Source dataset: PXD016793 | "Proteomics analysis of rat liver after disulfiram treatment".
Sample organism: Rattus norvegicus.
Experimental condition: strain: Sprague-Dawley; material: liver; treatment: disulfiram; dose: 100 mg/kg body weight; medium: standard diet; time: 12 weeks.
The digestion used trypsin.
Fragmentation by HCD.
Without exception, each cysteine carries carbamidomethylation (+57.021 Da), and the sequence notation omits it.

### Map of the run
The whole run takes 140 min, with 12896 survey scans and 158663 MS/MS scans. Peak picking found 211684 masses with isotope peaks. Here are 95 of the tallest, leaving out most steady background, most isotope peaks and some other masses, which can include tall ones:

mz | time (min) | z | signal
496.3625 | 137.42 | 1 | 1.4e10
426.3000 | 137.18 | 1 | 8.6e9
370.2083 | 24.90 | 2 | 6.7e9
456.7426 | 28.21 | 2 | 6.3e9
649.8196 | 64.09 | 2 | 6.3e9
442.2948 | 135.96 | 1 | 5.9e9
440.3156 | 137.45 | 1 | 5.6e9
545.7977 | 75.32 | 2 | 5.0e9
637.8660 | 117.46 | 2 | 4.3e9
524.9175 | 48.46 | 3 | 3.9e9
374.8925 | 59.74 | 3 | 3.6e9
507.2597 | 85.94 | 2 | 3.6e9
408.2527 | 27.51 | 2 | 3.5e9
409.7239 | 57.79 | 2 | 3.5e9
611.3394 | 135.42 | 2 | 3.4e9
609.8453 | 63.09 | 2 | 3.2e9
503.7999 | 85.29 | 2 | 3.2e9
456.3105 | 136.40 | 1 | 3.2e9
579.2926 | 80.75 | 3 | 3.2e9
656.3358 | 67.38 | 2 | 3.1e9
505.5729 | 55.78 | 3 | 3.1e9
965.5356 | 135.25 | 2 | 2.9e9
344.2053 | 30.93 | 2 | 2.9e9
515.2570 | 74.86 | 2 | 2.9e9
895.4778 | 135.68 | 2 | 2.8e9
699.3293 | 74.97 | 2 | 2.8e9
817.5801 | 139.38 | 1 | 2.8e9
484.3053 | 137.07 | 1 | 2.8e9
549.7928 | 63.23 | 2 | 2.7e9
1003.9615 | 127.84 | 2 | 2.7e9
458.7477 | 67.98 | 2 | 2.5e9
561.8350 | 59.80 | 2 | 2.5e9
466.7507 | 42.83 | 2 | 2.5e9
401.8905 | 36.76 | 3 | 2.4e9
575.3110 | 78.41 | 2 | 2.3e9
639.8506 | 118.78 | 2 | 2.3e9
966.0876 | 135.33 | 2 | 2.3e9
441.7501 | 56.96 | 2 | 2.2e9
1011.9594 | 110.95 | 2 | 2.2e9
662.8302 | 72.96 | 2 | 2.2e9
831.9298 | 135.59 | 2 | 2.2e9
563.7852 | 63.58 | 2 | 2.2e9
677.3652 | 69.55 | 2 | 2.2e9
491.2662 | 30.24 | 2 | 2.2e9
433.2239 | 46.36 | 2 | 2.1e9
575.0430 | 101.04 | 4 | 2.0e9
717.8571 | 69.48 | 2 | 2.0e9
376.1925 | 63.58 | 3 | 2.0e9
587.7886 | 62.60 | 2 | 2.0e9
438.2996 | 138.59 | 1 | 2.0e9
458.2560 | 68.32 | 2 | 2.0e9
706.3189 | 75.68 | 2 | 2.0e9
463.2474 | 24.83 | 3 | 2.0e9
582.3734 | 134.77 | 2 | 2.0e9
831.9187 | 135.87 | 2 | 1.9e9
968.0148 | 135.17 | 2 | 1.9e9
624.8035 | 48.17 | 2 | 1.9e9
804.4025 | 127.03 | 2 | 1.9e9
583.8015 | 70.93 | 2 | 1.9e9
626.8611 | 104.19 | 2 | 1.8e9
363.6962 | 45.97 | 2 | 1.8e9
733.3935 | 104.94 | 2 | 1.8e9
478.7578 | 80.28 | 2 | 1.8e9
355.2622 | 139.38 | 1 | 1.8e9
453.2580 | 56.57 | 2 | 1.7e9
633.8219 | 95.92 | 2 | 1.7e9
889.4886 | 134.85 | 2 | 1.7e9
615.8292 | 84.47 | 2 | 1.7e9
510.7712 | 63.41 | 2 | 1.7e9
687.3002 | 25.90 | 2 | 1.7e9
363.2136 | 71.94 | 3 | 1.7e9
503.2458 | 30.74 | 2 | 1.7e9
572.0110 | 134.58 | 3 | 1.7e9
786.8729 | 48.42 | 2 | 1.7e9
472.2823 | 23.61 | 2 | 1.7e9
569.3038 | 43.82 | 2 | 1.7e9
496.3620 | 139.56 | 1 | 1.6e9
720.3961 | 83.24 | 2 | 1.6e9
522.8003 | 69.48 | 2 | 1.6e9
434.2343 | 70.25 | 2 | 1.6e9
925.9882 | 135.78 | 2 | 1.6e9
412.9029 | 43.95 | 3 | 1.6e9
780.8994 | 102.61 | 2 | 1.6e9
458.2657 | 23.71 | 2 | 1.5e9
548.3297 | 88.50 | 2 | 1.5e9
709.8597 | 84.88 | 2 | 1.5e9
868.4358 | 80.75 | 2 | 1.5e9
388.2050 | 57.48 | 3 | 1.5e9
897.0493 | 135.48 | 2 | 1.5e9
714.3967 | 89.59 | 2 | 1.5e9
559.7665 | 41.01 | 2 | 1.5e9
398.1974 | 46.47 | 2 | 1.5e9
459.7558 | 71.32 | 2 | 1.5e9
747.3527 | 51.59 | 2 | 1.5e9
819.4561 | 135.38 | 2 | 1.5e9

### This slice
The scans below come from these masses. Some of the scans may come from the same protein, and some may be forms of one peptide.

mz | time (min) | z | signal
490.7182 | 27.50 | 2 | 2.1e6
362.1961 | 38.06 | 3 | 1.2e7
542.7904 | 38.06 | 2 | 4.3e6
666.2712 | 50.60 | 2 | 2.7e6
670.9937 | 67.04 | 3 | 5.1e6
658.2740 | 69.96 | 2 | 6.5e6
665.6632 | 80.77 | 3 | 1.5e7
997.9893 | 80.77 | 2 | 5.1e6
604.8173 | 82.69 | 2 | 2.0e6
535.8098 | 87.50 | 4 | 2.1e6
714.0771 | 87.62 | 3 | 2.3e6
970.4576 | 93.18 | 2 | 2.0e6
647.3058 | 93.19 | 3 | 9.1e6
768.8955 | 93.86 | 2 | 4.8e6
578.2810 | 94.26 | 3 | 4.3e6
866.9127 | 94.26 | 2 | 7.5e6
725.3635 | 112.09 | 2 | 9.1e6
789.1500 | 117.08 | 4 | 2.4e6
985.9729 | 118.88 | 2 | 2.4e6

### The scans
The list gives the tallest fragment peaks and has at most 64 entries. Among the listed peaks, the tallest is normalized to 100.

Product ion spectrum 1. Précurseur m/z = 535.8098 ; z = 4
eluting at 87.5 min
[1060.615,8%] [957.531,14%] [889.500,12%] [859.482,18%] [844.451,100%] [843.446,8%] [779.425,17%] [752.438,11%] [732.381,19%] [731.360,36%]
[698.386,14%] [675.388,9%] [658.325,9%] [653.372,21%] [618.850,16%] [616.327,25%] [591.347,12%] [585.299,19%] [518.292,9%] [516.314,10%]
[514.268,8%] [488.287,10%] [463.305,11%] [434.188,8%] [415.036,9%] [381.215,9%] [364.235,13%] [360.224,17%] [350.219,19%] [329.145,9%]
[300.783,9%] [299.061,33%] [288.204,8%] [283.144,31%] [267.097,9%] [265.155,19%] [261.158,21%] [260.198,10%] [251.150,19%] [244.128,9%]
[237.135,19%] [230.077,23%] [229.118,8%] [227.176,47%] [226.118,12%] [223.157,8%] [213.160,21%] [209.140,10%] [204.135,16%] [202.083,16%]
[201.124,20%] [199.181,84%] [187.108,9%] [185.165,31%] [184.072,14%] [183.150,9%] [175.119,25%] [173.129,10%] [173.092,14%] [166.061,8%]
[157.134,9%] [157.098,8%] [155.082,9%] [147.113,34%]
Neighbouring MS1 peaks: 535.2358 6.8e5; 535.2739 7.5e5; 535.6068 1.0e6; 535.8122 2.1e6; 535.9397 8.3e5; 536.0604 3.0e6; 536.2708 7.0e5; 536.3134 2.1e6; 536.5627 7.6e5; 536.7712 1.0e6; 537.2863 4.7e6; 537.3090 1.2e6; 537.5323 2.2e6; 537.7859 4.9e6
Peak assignments: 147.113 = y1; 230.077 = b2; 261.158 = y2; 653.372 = y6; 360.224 = y3; 618.850 = y11^2; 202.083 = a2; 889.500 = y8; 752.438 = y7; 516.314 = y5; 244.128 = y2-17; 675.388 = y12^2; 329.145 = b3
Candidate peptides:
- NDVILHVLPLHHVHGVVNK (high, 99%)

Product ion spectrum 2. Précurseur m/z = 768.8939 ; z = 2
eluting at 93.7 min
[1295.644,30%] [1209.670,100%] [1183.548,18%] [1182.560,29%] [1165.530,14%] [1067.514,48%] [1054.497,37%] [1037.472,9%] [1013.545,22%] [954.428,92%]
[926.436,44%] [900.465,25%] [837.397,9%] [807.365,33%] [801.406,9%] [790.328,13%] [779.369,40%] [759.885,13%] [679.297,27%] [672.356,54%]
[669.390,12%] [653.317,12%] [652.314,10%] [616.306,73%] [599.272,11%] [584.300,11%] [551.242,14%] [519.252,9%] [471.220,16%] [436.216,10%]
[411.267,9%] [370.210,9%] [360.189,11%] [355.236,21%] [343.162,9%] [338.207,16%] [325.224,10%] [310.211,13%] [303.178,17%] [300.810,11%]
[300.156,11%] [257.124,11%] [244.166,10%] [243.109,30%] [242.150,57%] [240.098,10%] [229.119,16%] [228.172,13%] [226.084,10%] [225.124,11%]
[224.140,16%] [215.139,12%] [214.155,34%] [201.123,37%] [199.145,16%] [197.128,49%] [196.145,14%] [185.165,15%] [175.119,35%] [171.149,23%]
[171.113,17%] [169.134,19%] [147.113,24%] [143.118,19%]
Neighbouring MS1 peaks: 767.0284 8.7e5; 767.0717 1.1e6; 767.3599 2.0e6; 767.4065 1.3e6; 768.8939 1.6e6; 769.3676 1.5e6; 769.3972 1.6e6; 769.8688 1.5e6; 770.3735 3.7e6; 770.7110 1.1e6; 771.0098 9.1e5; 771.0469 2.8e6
Peak assignments: 616.306 = y5; 242.150 = b2; 926.436 = y7; 779.369 = y6; 1054.497 = y8; 175.119 = y1; 214.155 = a2; 1295.644 = y10; 1182.560 = y9; 355.236 = b3; 303.178 = y2; 338.207 = b3-17; 224.140 = b2-18; 1165.530 = y9-17; 759.885 = precursor-18^2; 225.124 = b2-17; 599.272 = y5-17; 1037.472 = y8-17; 370.210 = int. LQQ; 519.252 = y4
Candidate peptides:
- QLLQQFYPSEQR (high, 99%)

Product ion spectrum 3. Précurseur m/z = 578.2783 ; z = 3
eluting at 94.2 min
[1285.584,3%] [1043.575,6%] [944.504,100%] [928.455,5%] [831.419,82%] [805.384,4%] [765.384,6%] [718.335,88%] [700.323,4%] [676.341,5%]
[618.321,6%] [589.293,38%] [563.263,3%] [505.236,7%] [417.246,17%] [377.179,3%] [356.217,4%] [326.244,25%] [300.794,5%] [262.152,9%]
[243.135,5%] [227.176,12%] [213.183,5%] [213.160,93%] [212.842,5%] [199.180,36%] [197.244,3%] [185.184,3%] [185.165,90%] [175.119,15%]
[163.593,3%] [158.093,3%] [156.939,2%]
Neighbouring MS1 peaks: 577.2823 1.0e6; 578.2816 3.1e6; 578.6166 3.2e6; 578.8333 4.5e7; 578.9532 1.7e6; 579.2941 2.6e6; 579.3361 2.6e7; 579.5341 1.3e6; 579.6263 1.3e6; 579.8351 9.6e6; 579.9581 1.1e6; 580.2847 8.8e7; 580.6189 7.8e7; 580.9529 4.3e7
Peak assignments: 175.119 = y1; 262.152 = y2; 505.236 = y4; 765.384 = y6; 618.321 = y5; 928.455 = y7; 676.341 = b6; 805.384 = b7; 563.263 = b5; 158.093 = y1-17; 377.179 = y3
Candidate peptides:
- HPEAQLEYFIQDSR (fairly high, 90%)

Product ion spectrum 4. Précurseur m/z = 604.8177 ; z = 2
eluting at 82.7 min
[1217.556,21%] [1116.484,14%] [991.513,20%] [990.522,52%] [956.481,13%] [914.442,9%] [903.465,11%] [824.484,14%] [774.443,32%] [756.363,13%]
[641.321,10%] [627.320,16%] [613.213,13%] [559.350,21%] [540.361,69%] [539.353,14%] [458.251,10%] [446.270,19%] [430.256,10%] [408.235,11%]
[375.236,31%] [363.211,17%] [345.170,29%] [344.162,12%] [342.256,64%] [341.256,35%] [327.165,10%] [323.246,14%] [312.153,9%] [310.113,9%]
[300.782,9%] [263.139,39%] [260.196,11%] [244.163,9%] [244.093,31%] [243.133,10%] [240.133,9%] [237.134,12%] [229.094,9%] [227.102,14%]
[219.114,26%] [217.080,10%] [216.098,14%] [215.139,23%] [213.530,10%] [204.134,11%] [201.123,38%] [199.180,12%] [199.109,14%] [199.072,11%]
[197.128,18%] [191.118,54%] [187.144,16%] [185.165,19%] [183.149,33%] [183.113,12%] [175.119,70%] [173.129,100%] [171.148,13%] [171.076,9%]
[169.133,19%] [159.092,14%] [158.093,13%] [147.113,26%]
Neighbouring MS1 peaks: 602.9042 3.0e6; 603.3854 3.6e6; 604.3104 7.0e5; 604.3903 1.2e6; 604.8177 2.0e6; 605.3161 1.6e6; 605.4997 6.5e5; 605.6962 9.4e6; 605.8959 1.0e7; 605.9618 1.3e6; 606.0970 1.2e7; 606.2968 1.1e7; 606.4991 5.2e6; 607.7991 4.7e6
Peak assignments: 175.119 = y1; 191.118 = a2; 990.522 = y9; 774.443 = y7; 375.236 = y3; 219.114 = b2; 559.350 = y5; 446.270 = y4; 158.093 = y1-17
Candidate peptides:
- AFSENTLASIR (high, 99%)

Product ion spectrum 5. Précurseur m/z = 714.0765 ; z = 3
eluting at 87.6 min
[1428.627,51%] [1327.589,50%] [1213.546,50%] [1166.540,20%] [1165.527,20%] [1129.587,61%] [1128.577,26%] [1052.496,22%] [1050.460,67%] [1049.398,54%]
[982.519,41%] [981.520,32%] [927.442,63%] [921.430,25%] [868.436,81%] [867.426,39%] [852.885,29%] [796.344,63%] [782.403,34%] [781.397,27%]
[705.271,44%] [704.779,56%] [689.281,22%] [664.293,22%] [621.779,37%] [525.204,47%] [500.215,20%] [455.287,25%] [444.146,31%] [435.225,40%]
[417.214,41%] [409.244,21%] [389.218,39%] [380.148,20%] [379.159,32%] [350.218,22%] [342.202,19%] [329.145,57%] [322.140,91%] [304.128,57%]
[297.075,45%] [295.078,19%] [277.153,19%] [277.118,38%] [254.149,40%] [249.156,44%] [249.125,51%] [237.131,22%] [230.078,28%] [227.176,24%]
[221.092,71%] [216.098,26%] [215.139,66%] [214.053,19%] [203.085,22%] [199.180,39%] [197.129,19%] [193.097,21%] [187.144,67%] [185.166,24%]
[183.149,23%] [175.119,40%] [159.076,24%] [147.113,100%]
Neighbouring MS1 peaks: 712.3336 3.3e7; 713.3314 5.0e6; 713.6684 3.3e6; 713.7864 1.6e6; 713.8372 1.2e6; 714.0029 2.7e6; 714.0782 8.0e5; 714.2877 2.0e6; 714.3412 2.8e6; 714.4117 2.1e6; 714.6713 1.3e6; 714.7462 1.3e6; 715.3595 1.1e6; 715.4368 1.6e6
Peak assignments: 147.113 = y1; 329.145 = b3; 230.078 = b2
Candidate peptides:
- NDVILHVLPLHHVHGVVNK (low, 45%)

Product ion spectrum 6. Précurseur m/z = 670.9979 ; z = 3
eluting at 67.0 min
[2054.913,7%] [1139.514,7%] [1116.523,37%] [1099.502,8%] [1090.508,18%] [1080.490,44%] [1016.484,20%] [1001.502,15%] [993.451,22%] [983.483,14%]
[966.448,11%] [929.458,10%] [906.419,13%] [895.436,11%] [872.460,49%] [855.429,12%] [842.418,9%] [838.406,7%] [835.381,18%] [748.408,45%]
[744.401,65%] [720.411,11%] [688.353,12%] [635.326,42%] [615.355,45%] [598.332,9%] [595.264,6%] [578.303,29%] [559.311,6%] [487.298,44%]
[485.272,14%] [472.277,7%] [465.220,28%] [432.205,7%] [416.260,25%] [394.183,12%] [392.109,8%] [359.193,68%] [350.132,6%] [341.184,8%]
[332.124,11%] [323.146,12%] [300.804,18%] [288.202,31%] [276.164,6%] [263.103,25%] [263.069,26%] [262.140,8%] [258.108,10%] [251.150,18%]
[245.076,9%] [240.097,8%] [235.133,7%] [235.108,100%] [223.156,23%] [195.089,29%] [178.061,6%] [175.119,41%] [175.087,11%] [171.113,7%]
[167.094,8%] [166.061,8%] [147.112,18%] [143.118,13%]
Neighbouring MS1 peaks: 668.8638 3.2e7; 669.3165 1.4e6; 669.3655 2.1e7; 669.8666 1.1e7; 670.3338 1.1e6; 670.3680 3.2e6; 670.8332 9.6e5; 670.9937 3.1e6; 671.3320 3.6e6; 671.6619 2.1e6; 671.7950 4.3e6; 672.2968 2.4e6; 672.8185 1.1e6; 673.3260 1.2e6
Peak assignments: 744.401 = y6; 872.460 = y7; 748.408 = b8; 615.355 = y5; 487.298 = y4; 635.326 = b7; 175.119 = y1; 1116.523 = y9; 288.202 = y2; 195.089 = b2; 578.303 = b6; 465.220 = b5; 263.069 = int. M[Oxidation]D; 416.260 = y3; 993.451 = b10-17; 1001.502 = y8; 983.483 = y8-18; 143.118 = int. LG-28; 855.429 = y7-17; 394.183 = b4; 323.146 = b3; 895.436 = b9; 720.411 = a8; 258.108 = int. EQ; 245.076 = int. DE; 598.332 = y5-17; 1099.502 = y9-17; 240.097 = int. EQ-18; 392.109 = int. M[Oxidation]DE; 167.094 = a2; 171.113 = int. LG; 1139.514 = b11
Candidate peptides:
- GHQAALGLM[Oxidation]DEQEQAQLR (fairly high, 90%)

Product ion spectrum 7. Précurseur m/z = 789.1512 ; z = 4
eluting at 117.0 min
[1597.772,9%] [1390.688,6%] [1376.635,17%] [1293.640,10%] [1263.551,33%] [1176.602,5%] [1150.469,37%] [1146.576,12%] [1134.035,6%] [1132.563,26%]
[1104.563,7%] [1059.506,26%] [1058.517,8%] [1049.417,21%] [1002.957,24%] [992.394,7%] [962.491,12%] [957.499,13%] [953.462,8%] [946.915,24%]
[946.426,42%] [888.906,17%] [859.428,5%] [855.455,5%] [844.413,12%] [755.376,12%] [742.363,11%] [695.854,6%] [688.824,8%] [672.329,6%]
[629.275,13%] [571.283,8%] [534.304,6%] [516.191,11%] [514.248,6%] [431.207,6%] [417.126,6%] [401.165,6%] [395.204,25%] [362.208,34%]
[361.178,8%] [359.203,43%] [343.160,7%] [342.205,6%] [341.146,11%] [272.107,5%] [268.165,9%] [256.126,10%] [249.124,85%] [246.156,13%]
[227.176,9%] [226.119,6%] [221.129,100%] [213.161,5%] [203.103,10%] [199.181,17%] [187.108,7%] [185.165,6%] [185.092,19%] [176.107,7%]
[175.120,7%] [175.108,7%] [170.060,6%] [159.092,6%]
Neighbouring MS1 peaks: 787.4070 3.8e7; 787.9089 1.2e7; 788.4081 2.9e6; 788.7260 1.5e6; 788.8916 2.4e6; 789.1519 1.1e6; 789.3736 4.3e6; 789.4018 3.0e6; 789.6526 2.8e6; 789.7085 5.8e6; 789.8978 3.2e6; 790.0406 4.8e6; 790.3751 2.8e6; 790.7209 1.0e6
Peak assignments: 359.203 = y3; 362.208 = int. FLT; 1132.563 = y20^2; 185.092 = b2-18; 957.499 = y9; 1146.576 = b21-18^2; 755.376 = y20^3; 962.491 = y17^2; 844.413 = y8; 341.146 = int. PQD; 742.363 = y13-17^2; 203.103 = b2; 256.126 = b3-18; 1597.772 = y14; 571.283 = y5; 361.178 = b4; 1104.563 = y10; 175.120 = y1; 175.108 = a2; 343.160 = b4-18; 672.329 = y6
Candidate peptides:
- TTASMVSVLPQDPTKPCVHFLTATPDPSR (fairly high, 90%)
Probably mixed in: WPFSLSEQQLDAR (2+), giving 246.156 = y2; 431.207 = b3; 859.428 = y7; 1293.640 = y11; 1390.688 = y12

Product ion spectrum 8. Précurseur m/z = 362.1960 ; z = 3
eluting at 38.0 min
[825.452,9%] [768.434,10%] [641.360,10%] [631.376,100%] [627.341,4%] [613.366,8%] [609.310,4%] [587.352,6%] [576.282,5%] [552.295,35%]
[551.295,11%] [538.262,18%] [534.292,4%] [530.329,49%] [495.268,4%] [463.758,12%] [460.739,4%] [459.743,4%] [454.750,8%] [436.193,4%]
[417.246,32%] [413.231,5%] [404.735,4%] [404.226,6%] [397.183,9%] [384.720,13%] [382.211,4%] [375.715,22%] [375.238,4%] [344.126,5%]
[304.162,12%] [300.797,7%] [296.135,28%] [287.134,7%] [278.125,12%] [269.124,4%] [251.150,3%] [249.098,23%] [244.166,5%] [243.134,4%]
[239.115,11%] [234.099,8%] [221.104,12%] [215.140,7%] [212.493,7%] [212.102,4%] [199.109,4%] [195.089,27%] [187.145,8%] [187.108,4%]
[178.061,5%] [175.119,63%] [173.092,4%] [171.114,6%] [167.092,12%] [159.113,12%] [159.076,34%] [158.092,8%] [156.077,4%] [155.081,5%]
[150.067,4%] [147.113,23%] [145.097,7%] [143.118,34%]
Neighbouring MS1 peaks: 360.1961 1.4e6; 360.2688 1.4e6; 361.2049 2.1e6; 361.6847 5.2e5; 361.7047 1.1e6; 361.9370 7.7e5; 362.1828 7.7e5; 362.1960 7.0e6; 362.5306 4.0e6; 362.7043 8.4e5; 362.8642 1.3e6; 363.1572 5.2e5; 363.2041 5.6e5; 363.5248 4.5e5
Peak assignments: 631.376 = y5; 175.119 = y1; 530.329 = y4; 159.076 = b2; 417.246 = y3; 296.135 = int. TGH; 195.089 = int. GH; 375.715 = y6-18^2; 384.720 = y6^2; 278.125 = b6^2; 304.162 = y2; 167.092 = int. GH-28; 463.758 = y8^2; 221.104 = int. HT-18; 239.115 = int. HT; 768.434 = y6; 825.452 = y7; 397.183 = int. TGHT; 158.092 = y1-17; 454.750 = y8-18^2; 187.145 = int. TL-28; 613.366 = y5-18; 215.140 = int. TL; 145.097 = int. AT-28; 287.134 = y2-17; 404.226 = y7-18^2; 413.231 = y7^2; 155.081 = int. AT-18; 243.134 = int. LE; 269.124 = b6-18^2; 382.211 = b8-18^2; 173.092 = int. AT; 436.193 = b5-18
Candidate peptides:
- SATGHTLLER (high, 99%)

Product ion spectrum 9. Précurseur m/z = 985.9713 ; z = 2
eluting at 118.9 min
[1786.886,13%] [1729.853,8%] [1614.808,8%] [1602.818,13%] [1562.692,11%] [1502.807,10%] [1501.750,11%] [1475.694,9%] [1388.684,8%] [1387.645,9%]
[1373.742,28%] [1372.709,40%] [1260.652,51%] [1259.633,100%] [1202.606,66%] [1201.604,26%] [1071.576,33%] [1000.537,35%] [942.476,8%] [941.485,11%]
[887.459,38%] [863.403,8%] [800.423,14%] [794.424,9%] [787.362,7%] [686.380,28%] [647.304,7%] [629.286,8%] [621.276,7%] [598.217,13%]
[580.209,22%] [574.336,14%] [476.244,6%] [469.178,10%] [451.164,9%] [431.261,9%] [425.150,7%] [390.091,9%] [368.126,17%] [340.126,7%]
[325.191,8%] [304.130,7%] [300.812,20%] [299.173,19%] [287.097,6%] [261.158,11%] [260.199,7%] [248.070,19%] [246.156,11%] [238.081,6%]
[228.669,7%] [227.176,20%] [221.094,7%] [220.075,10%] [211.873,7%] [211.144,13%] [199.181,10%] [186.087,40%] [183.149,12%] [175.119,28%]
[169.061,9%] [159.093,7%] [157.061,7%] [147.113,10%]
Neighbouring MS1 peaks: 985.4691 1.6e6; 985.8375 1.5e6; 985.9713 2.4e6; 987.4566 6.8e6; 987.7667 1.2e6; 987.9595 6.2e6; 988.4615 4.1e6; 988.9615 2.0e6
Peak assignments: 1259.633 = y12; 1202.606 = y11; 1372.709 = y13; 887.459 = y8; 1000.537 = y9; 1071.576 = y10; 175.119 = y1; 686.380 = y6; 580.209 = b5-18; 368.126 = b3; 800.423 = y7; 1602.818 = y15; 598.217 = b5; 211.144 = int. PL; 183.149 = int. PL-28; 246.156 = y2; 1501.750 = y14; 469.178 = b4; 451.164 = b4-18; 304.130 = b3-64; 221.094 = b2; 647.304 = b6-64; 340.126 = a3; 476.244 = y4
Candidate peptides:
- YGM[Oxidation]TEIGMALSNPLTEAR picked at isotope +1 (high, 99%)

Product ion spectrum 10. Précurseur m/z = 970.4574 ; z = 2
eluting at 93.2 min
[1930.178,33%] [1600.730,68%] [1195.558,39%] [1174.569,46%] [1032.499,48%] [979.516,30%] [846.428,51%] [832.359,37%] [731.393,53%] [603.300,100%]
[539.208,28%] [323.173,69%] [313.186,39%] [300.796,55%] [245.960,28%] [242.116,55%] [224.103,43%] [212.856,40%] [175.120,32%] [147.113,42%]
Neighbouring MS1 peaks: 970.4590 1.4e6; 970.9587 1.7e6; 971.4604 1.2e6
Peak assignments: 603.300 = y5; 323.173 = b4-18; 242.116 = b3; 731.393 = y6; 846.428 = y7; 1032.499 = y8; 224.103 = b3-18; 147.113 = y1; 1195.558 = y9
Candidate peptides:
- GPSVFQEYWDKPEETK (fairly high, 90%)

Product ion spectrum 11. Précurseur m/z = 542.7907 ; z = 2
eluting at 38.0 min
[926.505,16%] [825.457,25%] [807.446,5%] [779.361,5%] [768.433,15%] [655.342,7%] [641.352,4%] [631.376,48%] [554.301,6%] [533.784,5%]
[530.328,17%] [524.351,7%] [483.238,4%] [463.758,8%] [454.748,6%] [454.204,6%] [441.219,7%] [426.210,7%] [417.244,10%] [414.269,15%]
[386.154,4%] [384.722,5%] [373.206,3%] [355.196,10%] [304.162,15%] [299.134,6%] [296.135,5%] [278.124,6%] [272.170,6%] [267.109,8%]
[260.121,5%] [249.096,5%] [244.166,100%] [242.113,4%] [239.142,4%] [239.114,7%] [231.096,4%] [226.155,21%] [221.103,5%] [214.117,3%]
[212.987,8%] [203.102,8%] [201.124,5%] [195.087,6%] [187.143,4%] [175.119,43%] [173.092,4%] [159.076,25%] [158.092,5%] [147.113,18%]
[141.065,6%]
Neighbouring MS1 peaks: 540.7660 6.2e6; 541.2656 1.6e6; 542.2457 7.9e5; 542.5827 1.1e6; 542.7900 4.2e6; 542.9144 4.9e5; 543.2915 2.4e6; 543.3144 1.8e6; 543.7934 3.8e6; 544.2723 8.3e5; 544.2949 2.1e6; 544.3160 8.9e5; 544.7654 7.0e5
The same neutral mass as scan 8, at another charge and at about the same time. The peaks in common include scan 8's y2, y3, y4, y5, y6, y6^2, y7 and y8^2.
Peak assignments: 631.376 = y5; 175.119 = y1; 825.457 = y7; 159.076 = b2; 530.328 = y4; 926.505 = y8; 768.433 = y6; 304.162 = y2; 417.244 = y3; 463.758 = y8^2; 426.210 = a5; 239.114 = int. HT; 141.065 = b2-18; 454.748 = y8-18^2; 195.087 = int. GH; 454.204 = b5; 278.124 = int. TGH-18; 299.134 = b4-18; 221.103 = int. HT-18; 384.722 = y6^2; 260.121 = b3; 533.784 = precursor-18^2; 296.135 = int. TGH; 158.092 = y1-17; 807.446 = y7-18; 173.092 = int. AT; 242.113 = b3-18
Candidate peptides:
- SATGHTLLER (high, 99%)

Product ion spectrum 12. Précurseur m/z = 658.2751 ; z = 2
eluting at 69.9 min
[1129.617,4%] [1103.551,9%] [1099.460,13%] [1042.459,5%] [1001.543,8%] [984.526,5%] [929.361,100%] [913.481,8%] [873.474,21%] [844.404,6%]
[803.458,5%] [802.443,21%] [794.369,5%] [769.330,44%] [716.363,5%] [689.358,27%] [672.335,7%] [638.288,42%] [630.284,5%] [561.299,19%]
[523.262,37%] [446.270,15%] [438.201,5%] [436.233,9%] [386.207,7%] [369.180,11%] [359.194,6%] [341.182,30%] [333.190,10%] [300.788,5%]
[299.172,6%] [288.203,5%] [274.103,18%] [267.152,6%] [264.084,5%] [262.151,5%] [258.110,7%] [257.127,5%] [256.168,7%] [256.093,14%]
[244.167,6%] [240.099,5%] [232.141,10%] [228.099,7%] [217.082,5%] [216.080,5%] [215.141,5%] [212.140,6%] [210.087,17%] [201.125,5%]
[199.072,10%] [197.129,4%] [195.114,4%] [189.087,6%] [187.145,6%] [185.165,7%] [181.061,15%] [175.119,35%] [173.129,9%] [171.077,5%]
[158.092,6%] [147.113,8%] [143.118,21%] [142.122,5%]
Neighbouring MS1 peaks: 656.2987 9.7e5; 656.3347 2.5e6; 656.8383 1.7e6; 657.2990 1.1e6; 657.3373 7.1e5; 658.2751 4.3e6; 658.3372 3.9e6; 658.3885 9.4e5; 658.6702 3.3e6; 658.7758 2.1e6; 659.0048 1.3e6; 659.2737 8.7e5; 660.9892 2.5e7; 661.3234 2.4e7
Peak assignments: 929.361 = y8; 769.330 = y7; 638.288 = y6; 523.262 = y5; 175.119 = y1; 274.103 = b3; 256.093 = b3-18; 1099.460 = y10; 369.180 = b4-18; 199.072 = b2-18; 436.233 = y4; 158.092 = y1-17; 189.087 = a2; 217.082 = b2
Candidate peptides:
- ESGICMDSGGFR (high, 99%)
Probably mixed in: LTKEDEQQQALQDIASR (3+), giving 215.141 = b2; 262.151 = y2; 333.190 = y3; 446.270 = y4; 561.299 = y5; 689.358 = y6; 802.443 = y7; 844.404 = b7; 873.474 = y8; 1001.543 = y9

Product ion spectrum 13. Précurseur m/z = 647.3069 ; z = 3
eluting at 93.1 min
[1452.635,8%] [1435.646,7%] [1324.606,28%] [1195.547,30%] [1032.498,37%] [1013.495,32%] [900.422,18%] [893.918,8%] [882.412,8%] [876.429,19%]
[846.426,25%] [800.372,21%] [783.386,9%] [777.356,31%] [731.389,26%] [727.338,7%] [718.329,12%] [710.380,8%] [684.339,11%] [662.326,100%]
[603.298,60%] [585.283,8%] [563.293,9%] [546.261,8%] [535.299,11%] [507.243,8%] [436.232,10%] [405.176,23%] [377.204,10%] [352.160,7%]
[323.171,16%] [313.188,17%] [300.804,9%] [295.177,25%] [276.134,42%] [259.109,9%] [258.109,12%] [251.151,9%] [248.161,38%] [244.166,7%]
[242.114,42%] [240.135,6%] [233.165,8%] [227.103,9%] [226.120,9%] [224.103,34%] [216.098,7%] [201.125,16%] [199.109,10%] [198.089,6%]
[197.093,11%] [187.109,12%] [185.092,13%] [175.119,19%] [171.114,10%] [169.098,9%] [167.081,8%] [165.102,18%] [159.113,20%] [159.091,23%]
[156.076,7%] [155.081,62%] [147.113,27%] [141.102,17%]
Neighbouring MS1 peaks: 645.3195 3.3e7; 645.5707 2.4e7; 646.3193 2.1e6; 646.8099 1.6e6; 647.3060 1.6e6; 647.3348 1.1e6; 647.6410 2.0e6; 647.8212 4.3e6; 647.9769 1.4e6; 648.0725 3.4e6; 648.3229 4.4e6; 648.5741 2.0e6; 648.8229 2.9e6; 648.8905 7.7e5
Same neutral mass as scan 10, in a different charge state and at about the same time. Recurring here: scan 10's b3, y1, y5, y6, y7, y8 and y9.
Peak assignments: 155.081 = b2; 603.298 = y5; 276.134 = int. FQ; 242.114 = b3; 248.161 = y2; 1032.498 = y8; 224.103 = b3-18; 1195.547 = y9; 1324.606 = y10; 147.113 = y1; 731.389 = y6; 846.426 = y7; 159.091 = imm(W); 405.176 = int. FQE; 800.372 = y12^2; 159.113 = int. SV-28; 323.171 = b4-18; 185.092 = int. PS; 258.109 = int. QE; 187.109 = int. SV; 718.329 = y11-17^2; 377.204 = y3; 199.109 = int. PE-28; 227.103 = int. PE; 169.098 = int. SV-18; 167.081 = int. PS-18; 585.283 = y5-18; 727.338 = b7-18; 1435.646 = y11-17
Candidate peptides:
- GPSVFQEYWDKPEETK (high, 99%)

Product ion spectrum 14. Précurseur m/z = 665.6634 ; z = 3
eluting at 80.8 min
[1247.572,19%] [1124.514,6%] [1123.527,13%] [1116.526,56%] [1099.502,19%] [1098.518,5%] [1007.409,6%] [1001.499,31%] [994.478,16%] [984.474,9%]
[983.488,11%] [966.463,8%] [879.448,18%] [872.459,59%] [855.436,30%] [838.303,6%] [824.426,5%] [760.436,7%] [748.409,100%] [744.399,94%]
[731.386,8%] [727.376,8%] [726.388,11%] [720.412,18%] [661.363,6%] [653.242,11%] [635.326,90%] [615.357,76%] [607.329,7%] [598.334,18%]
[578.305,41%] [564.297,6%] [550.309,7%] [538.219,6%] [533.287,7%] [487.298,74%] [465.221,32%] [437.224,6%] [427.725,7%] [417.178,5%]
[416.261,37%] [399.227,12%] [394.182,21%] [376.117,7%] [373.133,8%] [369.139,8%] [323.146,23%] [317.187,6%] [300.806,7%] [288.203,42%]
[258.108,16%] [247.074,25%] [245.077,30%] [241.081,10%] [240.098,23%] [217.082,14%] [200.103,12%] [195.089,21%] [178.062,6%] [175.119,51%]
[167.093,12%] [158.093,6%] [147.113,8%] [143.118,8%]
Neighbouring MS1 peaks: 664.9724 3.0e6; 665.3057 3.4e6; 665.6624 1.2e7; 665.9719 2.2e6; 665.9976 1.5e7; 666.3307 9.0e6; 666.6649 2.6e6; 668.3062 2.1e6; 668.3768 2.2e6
Against scan 6, the neutral mass is about 16.00 Da lighter. Recurring here: scan 6's y2, y3, y4, y5, y6, y7, y8 and y9. Moved by the same mass: that scan's b9 to 879.448, b11 to 1123.527.
Peak assignments: 748.409 = b8; 744.399 = y6; 635.326 = b7; 615.357 = y5; 487.298 = y4; 872.459 = y7; 1116.526 = y9; 175.119 = y1; 288.203 = y2; 578.305 = b6; 416.261 = y3; 465.221 = b5; 1001.499 = y8; 855.436 = y7-17; 245.077 = int. DE; 247.074 = int. MD; 240.098 = int. EQ-18; 323.146 = b3; 195.089 = b2; 394.182 = b4; 1247.572 = y10; 1099.502 = y9-17; 598.334 = y5-17; 879.448 = b9; 720.412 = a8; 994.478 = b10; 258.108 = int. EQ; 217.082 = int. DE-28; 1123.527 = b11; 167.093 = a2; 200.103 = int. QA; 983.488 = y8-18; 726.388 = y6-18; 984.474 = y8-17; 373.133 = int. DEQ; 731.386 = b8-17; 727.376 = y6-17; 607.329 = a7; 427.725 = y7-18^2; 550.309 = a6; 376.117 = int. MDE; 158.093 = y1-17; 437.224 = a5; 417.178 = int. GLMD; 1098.518 = y9-18
Candidate peptides:
- GHQAALGLMDEQEQAQLR (high, 99%)

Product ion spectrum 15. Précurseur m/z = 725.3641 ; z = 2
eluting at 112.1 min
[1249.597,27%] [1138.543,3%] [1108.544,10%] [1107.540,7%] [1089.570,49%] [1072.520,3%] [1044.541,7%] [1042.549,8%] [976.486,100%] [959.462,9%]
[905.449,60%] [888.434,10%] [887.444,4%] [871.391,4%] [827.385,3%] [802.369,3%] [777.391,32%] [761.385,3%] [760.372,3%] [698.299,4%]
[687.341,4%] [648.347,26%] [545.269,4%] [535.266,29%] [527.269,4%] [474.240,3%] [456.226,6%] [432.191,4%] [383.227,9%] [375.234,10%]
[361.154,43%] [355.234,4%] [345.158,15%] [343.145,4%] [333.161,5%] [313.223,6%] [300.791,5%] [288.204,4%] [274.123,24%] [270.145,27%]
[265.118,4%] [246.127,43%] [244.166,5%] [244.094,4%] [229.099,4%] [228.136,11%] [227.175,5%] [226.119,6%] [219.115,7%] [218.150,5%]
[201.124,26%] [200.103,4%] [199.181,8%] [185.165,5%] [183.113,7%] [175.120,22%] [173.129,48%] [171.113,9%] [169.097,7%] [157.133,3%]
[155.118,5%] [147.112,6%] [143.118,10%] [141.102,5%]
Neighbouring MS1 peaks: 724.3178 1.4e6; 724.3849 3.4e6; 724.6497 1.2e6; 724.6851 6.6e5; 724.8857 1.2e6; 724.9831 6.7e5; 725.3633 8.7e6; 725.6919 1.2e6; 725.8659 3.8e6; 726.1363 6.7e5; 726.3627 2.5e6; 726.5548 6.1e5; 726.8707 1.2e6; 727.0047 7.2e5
Peak assignments: 976.486 = y8; 905.449 = y7; 1089.570 = y9; 173.129 = a2; 246.127 = int. LC-28; 361.154 = b3; 777.391 = y6; 535.266 = y4; 1249.597 = y10; 648.347 = y5; 201.124 = b2; 274.123 = int. LC; 175.120 = y1; 345.158 = int. CLA; 375.234 = y3; 888.434 = y7-17; 959.462 = y8-17; 183.113 = b2-18; 456.226 = b4-18; 333.161 = a3; 527.269 = b5-18; 288.204 = y2; 887.444 = y7-18; 343.145 = b3-18; 545.269 = b5; 200.103 = int. AQ; 474.240 = b4; 802.369 = b7; 760.372 = y6-17
Candidate peptides:
- SLCLAQEICSLR (high, 99%)

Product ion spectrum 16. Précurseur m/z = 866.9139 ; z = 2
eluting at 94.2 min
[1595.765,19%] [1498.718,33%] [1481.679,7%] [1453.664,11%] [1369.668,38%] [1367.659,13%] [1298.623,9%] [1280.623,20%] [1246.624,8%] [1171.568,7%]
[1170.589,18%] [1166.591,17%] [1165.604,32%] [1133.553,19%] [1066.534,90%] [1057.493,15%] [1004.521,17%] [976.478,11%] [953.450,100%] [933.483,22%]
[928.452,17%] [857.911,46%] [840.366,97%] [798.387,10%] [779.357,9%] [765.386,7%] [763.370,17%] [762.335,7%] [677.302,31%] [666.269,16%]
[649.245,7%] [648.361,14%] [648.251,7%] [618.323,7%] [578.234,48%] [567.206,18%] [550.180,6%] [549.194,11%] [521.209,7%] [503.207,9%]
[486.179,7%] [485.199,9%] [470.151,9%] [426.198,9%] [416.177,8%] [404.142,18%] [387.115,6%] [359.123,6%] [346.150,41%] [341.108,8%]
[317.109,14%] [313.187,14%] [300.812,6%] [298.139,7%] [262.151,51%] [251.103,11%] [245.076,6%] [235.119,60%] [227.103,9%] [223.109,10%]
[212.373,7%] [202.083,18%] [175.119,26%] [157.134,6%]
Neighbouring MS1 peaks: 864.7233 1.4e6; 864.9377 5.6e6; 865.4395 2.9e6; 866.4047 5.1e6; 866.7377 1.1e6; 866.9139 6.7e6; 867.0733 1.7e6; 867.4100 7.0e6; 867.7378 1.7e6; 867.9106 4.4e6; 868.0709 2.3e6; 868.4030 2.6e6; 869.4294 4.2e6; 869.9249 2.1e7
The same neutral mass as scan 3, at another charge and at about the same time. Recurring here: that scan's y1, y2, y5, y6 and y7.
Peak assignments: 235.119 = b2; 262.151 = y2; 857.911 = precursor-18^2; 346.150 = b3-18; 1369.668 = y11; 1498.718 = y12; 175.119 = y1; 1280.623 = y10-18; 1595.765 = y13; 1170.589 = y9; 928.452 = y7; 1057.493 = y8; 313.187 = int. AQL; 1453.664 = b12-18; 798.387 = y13^2; 1298.623 = y10; 426.198 = int. PEAQ; 1481.679 = y12-17; 765.386 = y6; 618.323 = y5; 298.139 = int. PEA
Candidate peptides:
- HPEAQLEYFIQDSR (fairly high, 90%)
Probably mixed in: YSNSDVIIYVGCGER (2+), giving 251.103 = b2; 521.209 = y4; 567.206 = b5; 578.234 = y5; 666.269 = b6; 677.302 = y6; 779.357 = b7; 840.366 = y7; 953.450 = y8; 1066.534 = y9; 1165.604 = y10; 1367.659 = y12

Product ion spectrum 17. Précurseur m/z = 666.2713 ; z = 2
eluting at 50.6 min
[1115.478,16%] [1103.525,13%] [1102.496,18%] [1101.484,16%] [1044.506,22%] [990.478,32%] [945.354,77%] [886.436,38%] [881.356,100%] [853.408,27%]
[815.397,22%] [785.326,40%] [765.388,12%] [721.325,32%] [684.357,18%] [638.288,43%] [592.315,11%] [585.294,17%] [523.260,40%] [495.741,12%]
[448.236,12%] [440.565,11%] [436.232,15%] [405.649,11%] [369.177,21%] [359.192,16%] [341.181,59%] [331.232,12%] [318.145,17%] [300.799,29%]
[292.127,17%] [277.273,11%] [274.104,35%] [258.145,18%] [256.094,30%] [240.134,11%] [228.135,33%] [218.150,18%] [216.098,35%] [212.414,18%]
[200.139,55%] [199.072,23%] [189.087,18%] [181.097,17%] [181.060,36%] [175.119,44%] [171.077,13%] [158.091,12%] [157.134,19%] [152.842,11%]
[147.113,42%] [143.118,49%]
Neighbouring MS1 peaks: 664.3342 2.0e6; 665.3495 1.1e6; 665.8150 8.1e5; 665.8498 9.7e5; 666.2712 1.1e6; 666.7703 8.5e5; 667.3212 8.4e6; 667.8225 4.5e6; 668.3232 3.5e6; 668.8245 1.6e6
Relative to scan 12, this peptide measures about 15.99 Da heavier. The peaks in common include that scan's b3, y1, y4, y5 and y6. Shifted by that mass: that scan's y7 to 785.326, y8 to 945.354.
Peak assignments: 881.356 = y8-64; 945.354 = y8; 175.119 = y1; 638.288 = y6; 785.326 = y7; 523.260 = y5; 274.104 = b3; 721.325 = y7-64; 256.094 = b3-18; 199.072 = b2-18; 369.177 = b4-18; 258.145 = int. SGI; 189.087 = a2; 436.232 = y4; 158.091 = y1-17; 240.134 = int. SGI-18
Candidate peptides:
- ESGICM[Oxidation]DSGGFR (high, 99%)

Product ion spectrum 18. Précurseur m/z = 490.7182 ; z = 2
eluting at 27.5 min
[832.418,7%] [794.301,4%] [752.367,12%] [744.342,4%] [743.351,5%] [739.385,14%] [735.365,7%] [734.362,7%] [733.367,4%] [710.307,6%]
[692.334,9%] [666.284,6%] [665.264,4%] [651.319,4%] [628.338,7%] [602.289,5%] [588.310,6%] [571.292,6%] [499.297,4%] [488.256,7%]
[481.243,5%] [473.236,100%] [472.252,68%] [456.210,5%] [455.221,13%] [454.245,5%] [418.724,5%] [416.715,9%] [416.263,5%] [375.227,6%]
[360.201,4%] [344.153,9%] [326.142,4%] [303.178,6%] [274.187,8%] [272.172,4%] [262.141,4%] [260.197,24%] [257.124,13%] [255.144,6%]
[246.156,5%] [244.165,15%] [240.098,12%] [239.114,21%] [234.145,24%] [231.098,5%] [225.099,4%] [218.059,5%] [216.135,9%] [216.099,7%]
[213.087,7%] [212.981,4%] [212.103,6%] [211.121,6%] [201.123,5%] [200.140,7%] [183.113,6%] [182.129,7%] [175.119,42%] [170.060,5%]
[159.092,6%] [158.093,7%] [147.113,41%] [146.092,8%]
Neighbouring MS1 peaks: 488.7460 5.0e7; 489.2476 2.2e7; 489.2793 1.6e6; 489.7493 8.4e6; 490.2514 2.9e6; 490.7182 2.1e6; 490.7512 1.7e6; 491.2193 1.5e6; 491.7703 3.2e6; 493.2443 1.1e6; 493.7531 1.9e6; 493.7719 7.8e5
Peak assignments: 175.119 = y1; 692.334 = y5; 158.093 = y1-17; 628.338 = y5-64; 303.178 = y2; 416.263 = y3; 499.297 = y4-64
Candidate peptides:
- AGCEM[Oxidation]LQR (fairly high, 90%)

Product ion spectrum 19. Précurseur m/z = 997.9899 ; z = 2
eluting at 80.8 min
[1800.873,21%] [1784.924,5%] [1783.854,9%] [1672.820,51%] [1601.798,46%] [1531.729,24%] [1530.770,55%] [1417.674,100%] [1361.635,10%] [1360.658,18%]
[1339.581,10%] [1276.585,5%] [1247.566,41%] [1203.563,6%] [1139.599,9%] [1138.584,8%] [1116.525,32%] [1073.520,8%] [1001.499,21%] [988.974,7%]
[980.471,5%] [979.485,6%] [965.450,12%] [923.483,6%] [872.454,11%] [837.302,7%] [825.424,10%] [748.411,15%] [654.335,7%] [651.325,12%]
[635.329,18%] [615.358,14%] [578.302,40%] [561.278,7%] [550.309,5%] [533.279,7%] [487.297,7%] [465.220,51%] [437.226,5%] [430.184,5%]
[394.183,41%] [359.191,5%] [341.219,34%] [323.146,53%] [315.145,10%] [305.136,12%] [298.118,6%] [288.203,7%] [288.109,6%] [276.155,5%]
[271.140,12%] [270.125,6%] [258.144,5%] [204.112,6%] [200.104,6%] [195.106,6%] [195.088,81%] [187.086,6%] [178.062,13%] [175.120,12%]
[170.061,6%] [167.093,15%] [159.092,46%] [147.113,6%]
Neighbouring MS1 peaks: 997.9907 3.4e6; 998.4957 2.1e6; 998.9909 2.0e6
The same neutral mass as scan 14, in a different charge state and at about the same time. The peaks in common include scan 14's y1, y2, y4, y5, y7, y8, y9 and y10.
Peak assignments: 1417.674 = y12; 195.088 = b2; 1530.770 = y13; 323.146 = b3; 465.220 = b5; 1672.820 = y15; 1601.798 = y14; 1247.566 = y10; 394.183 = b4; 578.302 = b6; 1116.525 = y9; 1001.499 = y8; 1800.873 = y16; 635.329 = b7; 1360.658 = y11; 748.411 = b8; 167.093 = a2; 615.358 = y5; 175.120 = y1; 271.140 = int. QAA; 305.136 = b3-18; 872.454 = y7; 1783.854 = y16-17; 988.974 = precursor-18^2; 487.297 = y4; 288.203 = y2; 561.278 = b6-17; 200.104 = int. QA; 437.226 = a5; 550.309 = a6
Candidate peptides:
- GHQAALGLMDEQEQAQLR (high, 99%)

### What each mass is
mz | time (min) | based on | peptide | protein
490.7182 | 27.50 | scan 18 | AGCEM[Oxidation]LQR | Scrn2
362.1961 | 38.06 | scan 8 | SATGHTLLER | Acsf3
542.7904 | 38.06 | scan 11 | SATGHTLLER | Acsf3
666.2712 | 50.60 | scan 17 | ESGICM[Oxidation]DSGGFR | Scrn2
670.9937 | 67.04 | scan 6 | GHQAALGLM[Oxidation]DEQEQAQLR | Scrn2
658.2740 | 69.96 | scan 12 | ESGICMDSGGFR | Scrn2
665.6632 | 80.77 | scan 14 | GHQAALGLMDEQEQAQLR | Scrn2
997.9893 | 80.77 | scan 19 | GHQAALGLMDEQEQAQLR | Scrn2
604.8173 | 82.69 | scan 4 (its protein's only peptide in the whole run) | AFSENTLASIR | F7 (rests on one peptide)
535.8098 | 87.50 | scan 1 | NDVILHVLPLHHVHGVVNK | Acsf3
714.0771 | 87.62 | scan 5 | NDVILHVLPLHHVHGVVNK (only a guess) | Acsf3, if the peptide is right
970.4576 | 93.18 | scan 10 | GPSVFQEYWDKPEETK | Acsf3
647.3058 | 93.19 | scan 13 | GPSVFQEYWDKPEETK | Acsf3
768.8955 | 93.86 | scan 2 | QLLQQFYPSEQR | Acsf3
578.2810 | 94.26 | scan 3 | HPEAQLEYFIQDSR | Acsf3
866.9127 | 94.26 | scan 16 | HPEAQLEYFIQDSR | Acsf3
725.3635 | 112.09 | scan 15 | SLCLAQEICSLR | Acsf3
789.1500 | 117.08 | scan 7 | TTASMVSVLPQDPTKPCVHFLTATPDPSR | Scrn2
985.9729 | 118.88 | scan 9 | YGM[Oxidation]TEIGMALSNPLTEAR picked at isotope +1 | Acsf3

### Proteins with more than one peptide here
- Scans 1, 2, 3, 8, 9, 10, 11, 13, 15 and 16: 7 peptides of Acyl-CoA synthetase family member 3 (Acsf3, D3ZUX7). These scans cover residues 158-169, 212-225, 318-336, 428-455, 510-525 and 649-660 of its 666 residues. Scan 5 may belong here too.
- Scans 6, 7, 12, 14, 17, 18 and 19: 4 peptides of Secernin-2 (Scrn2, Q6AYR8). These scans cover residues 248-255, 273-313 and 361-378 of its 423 residues.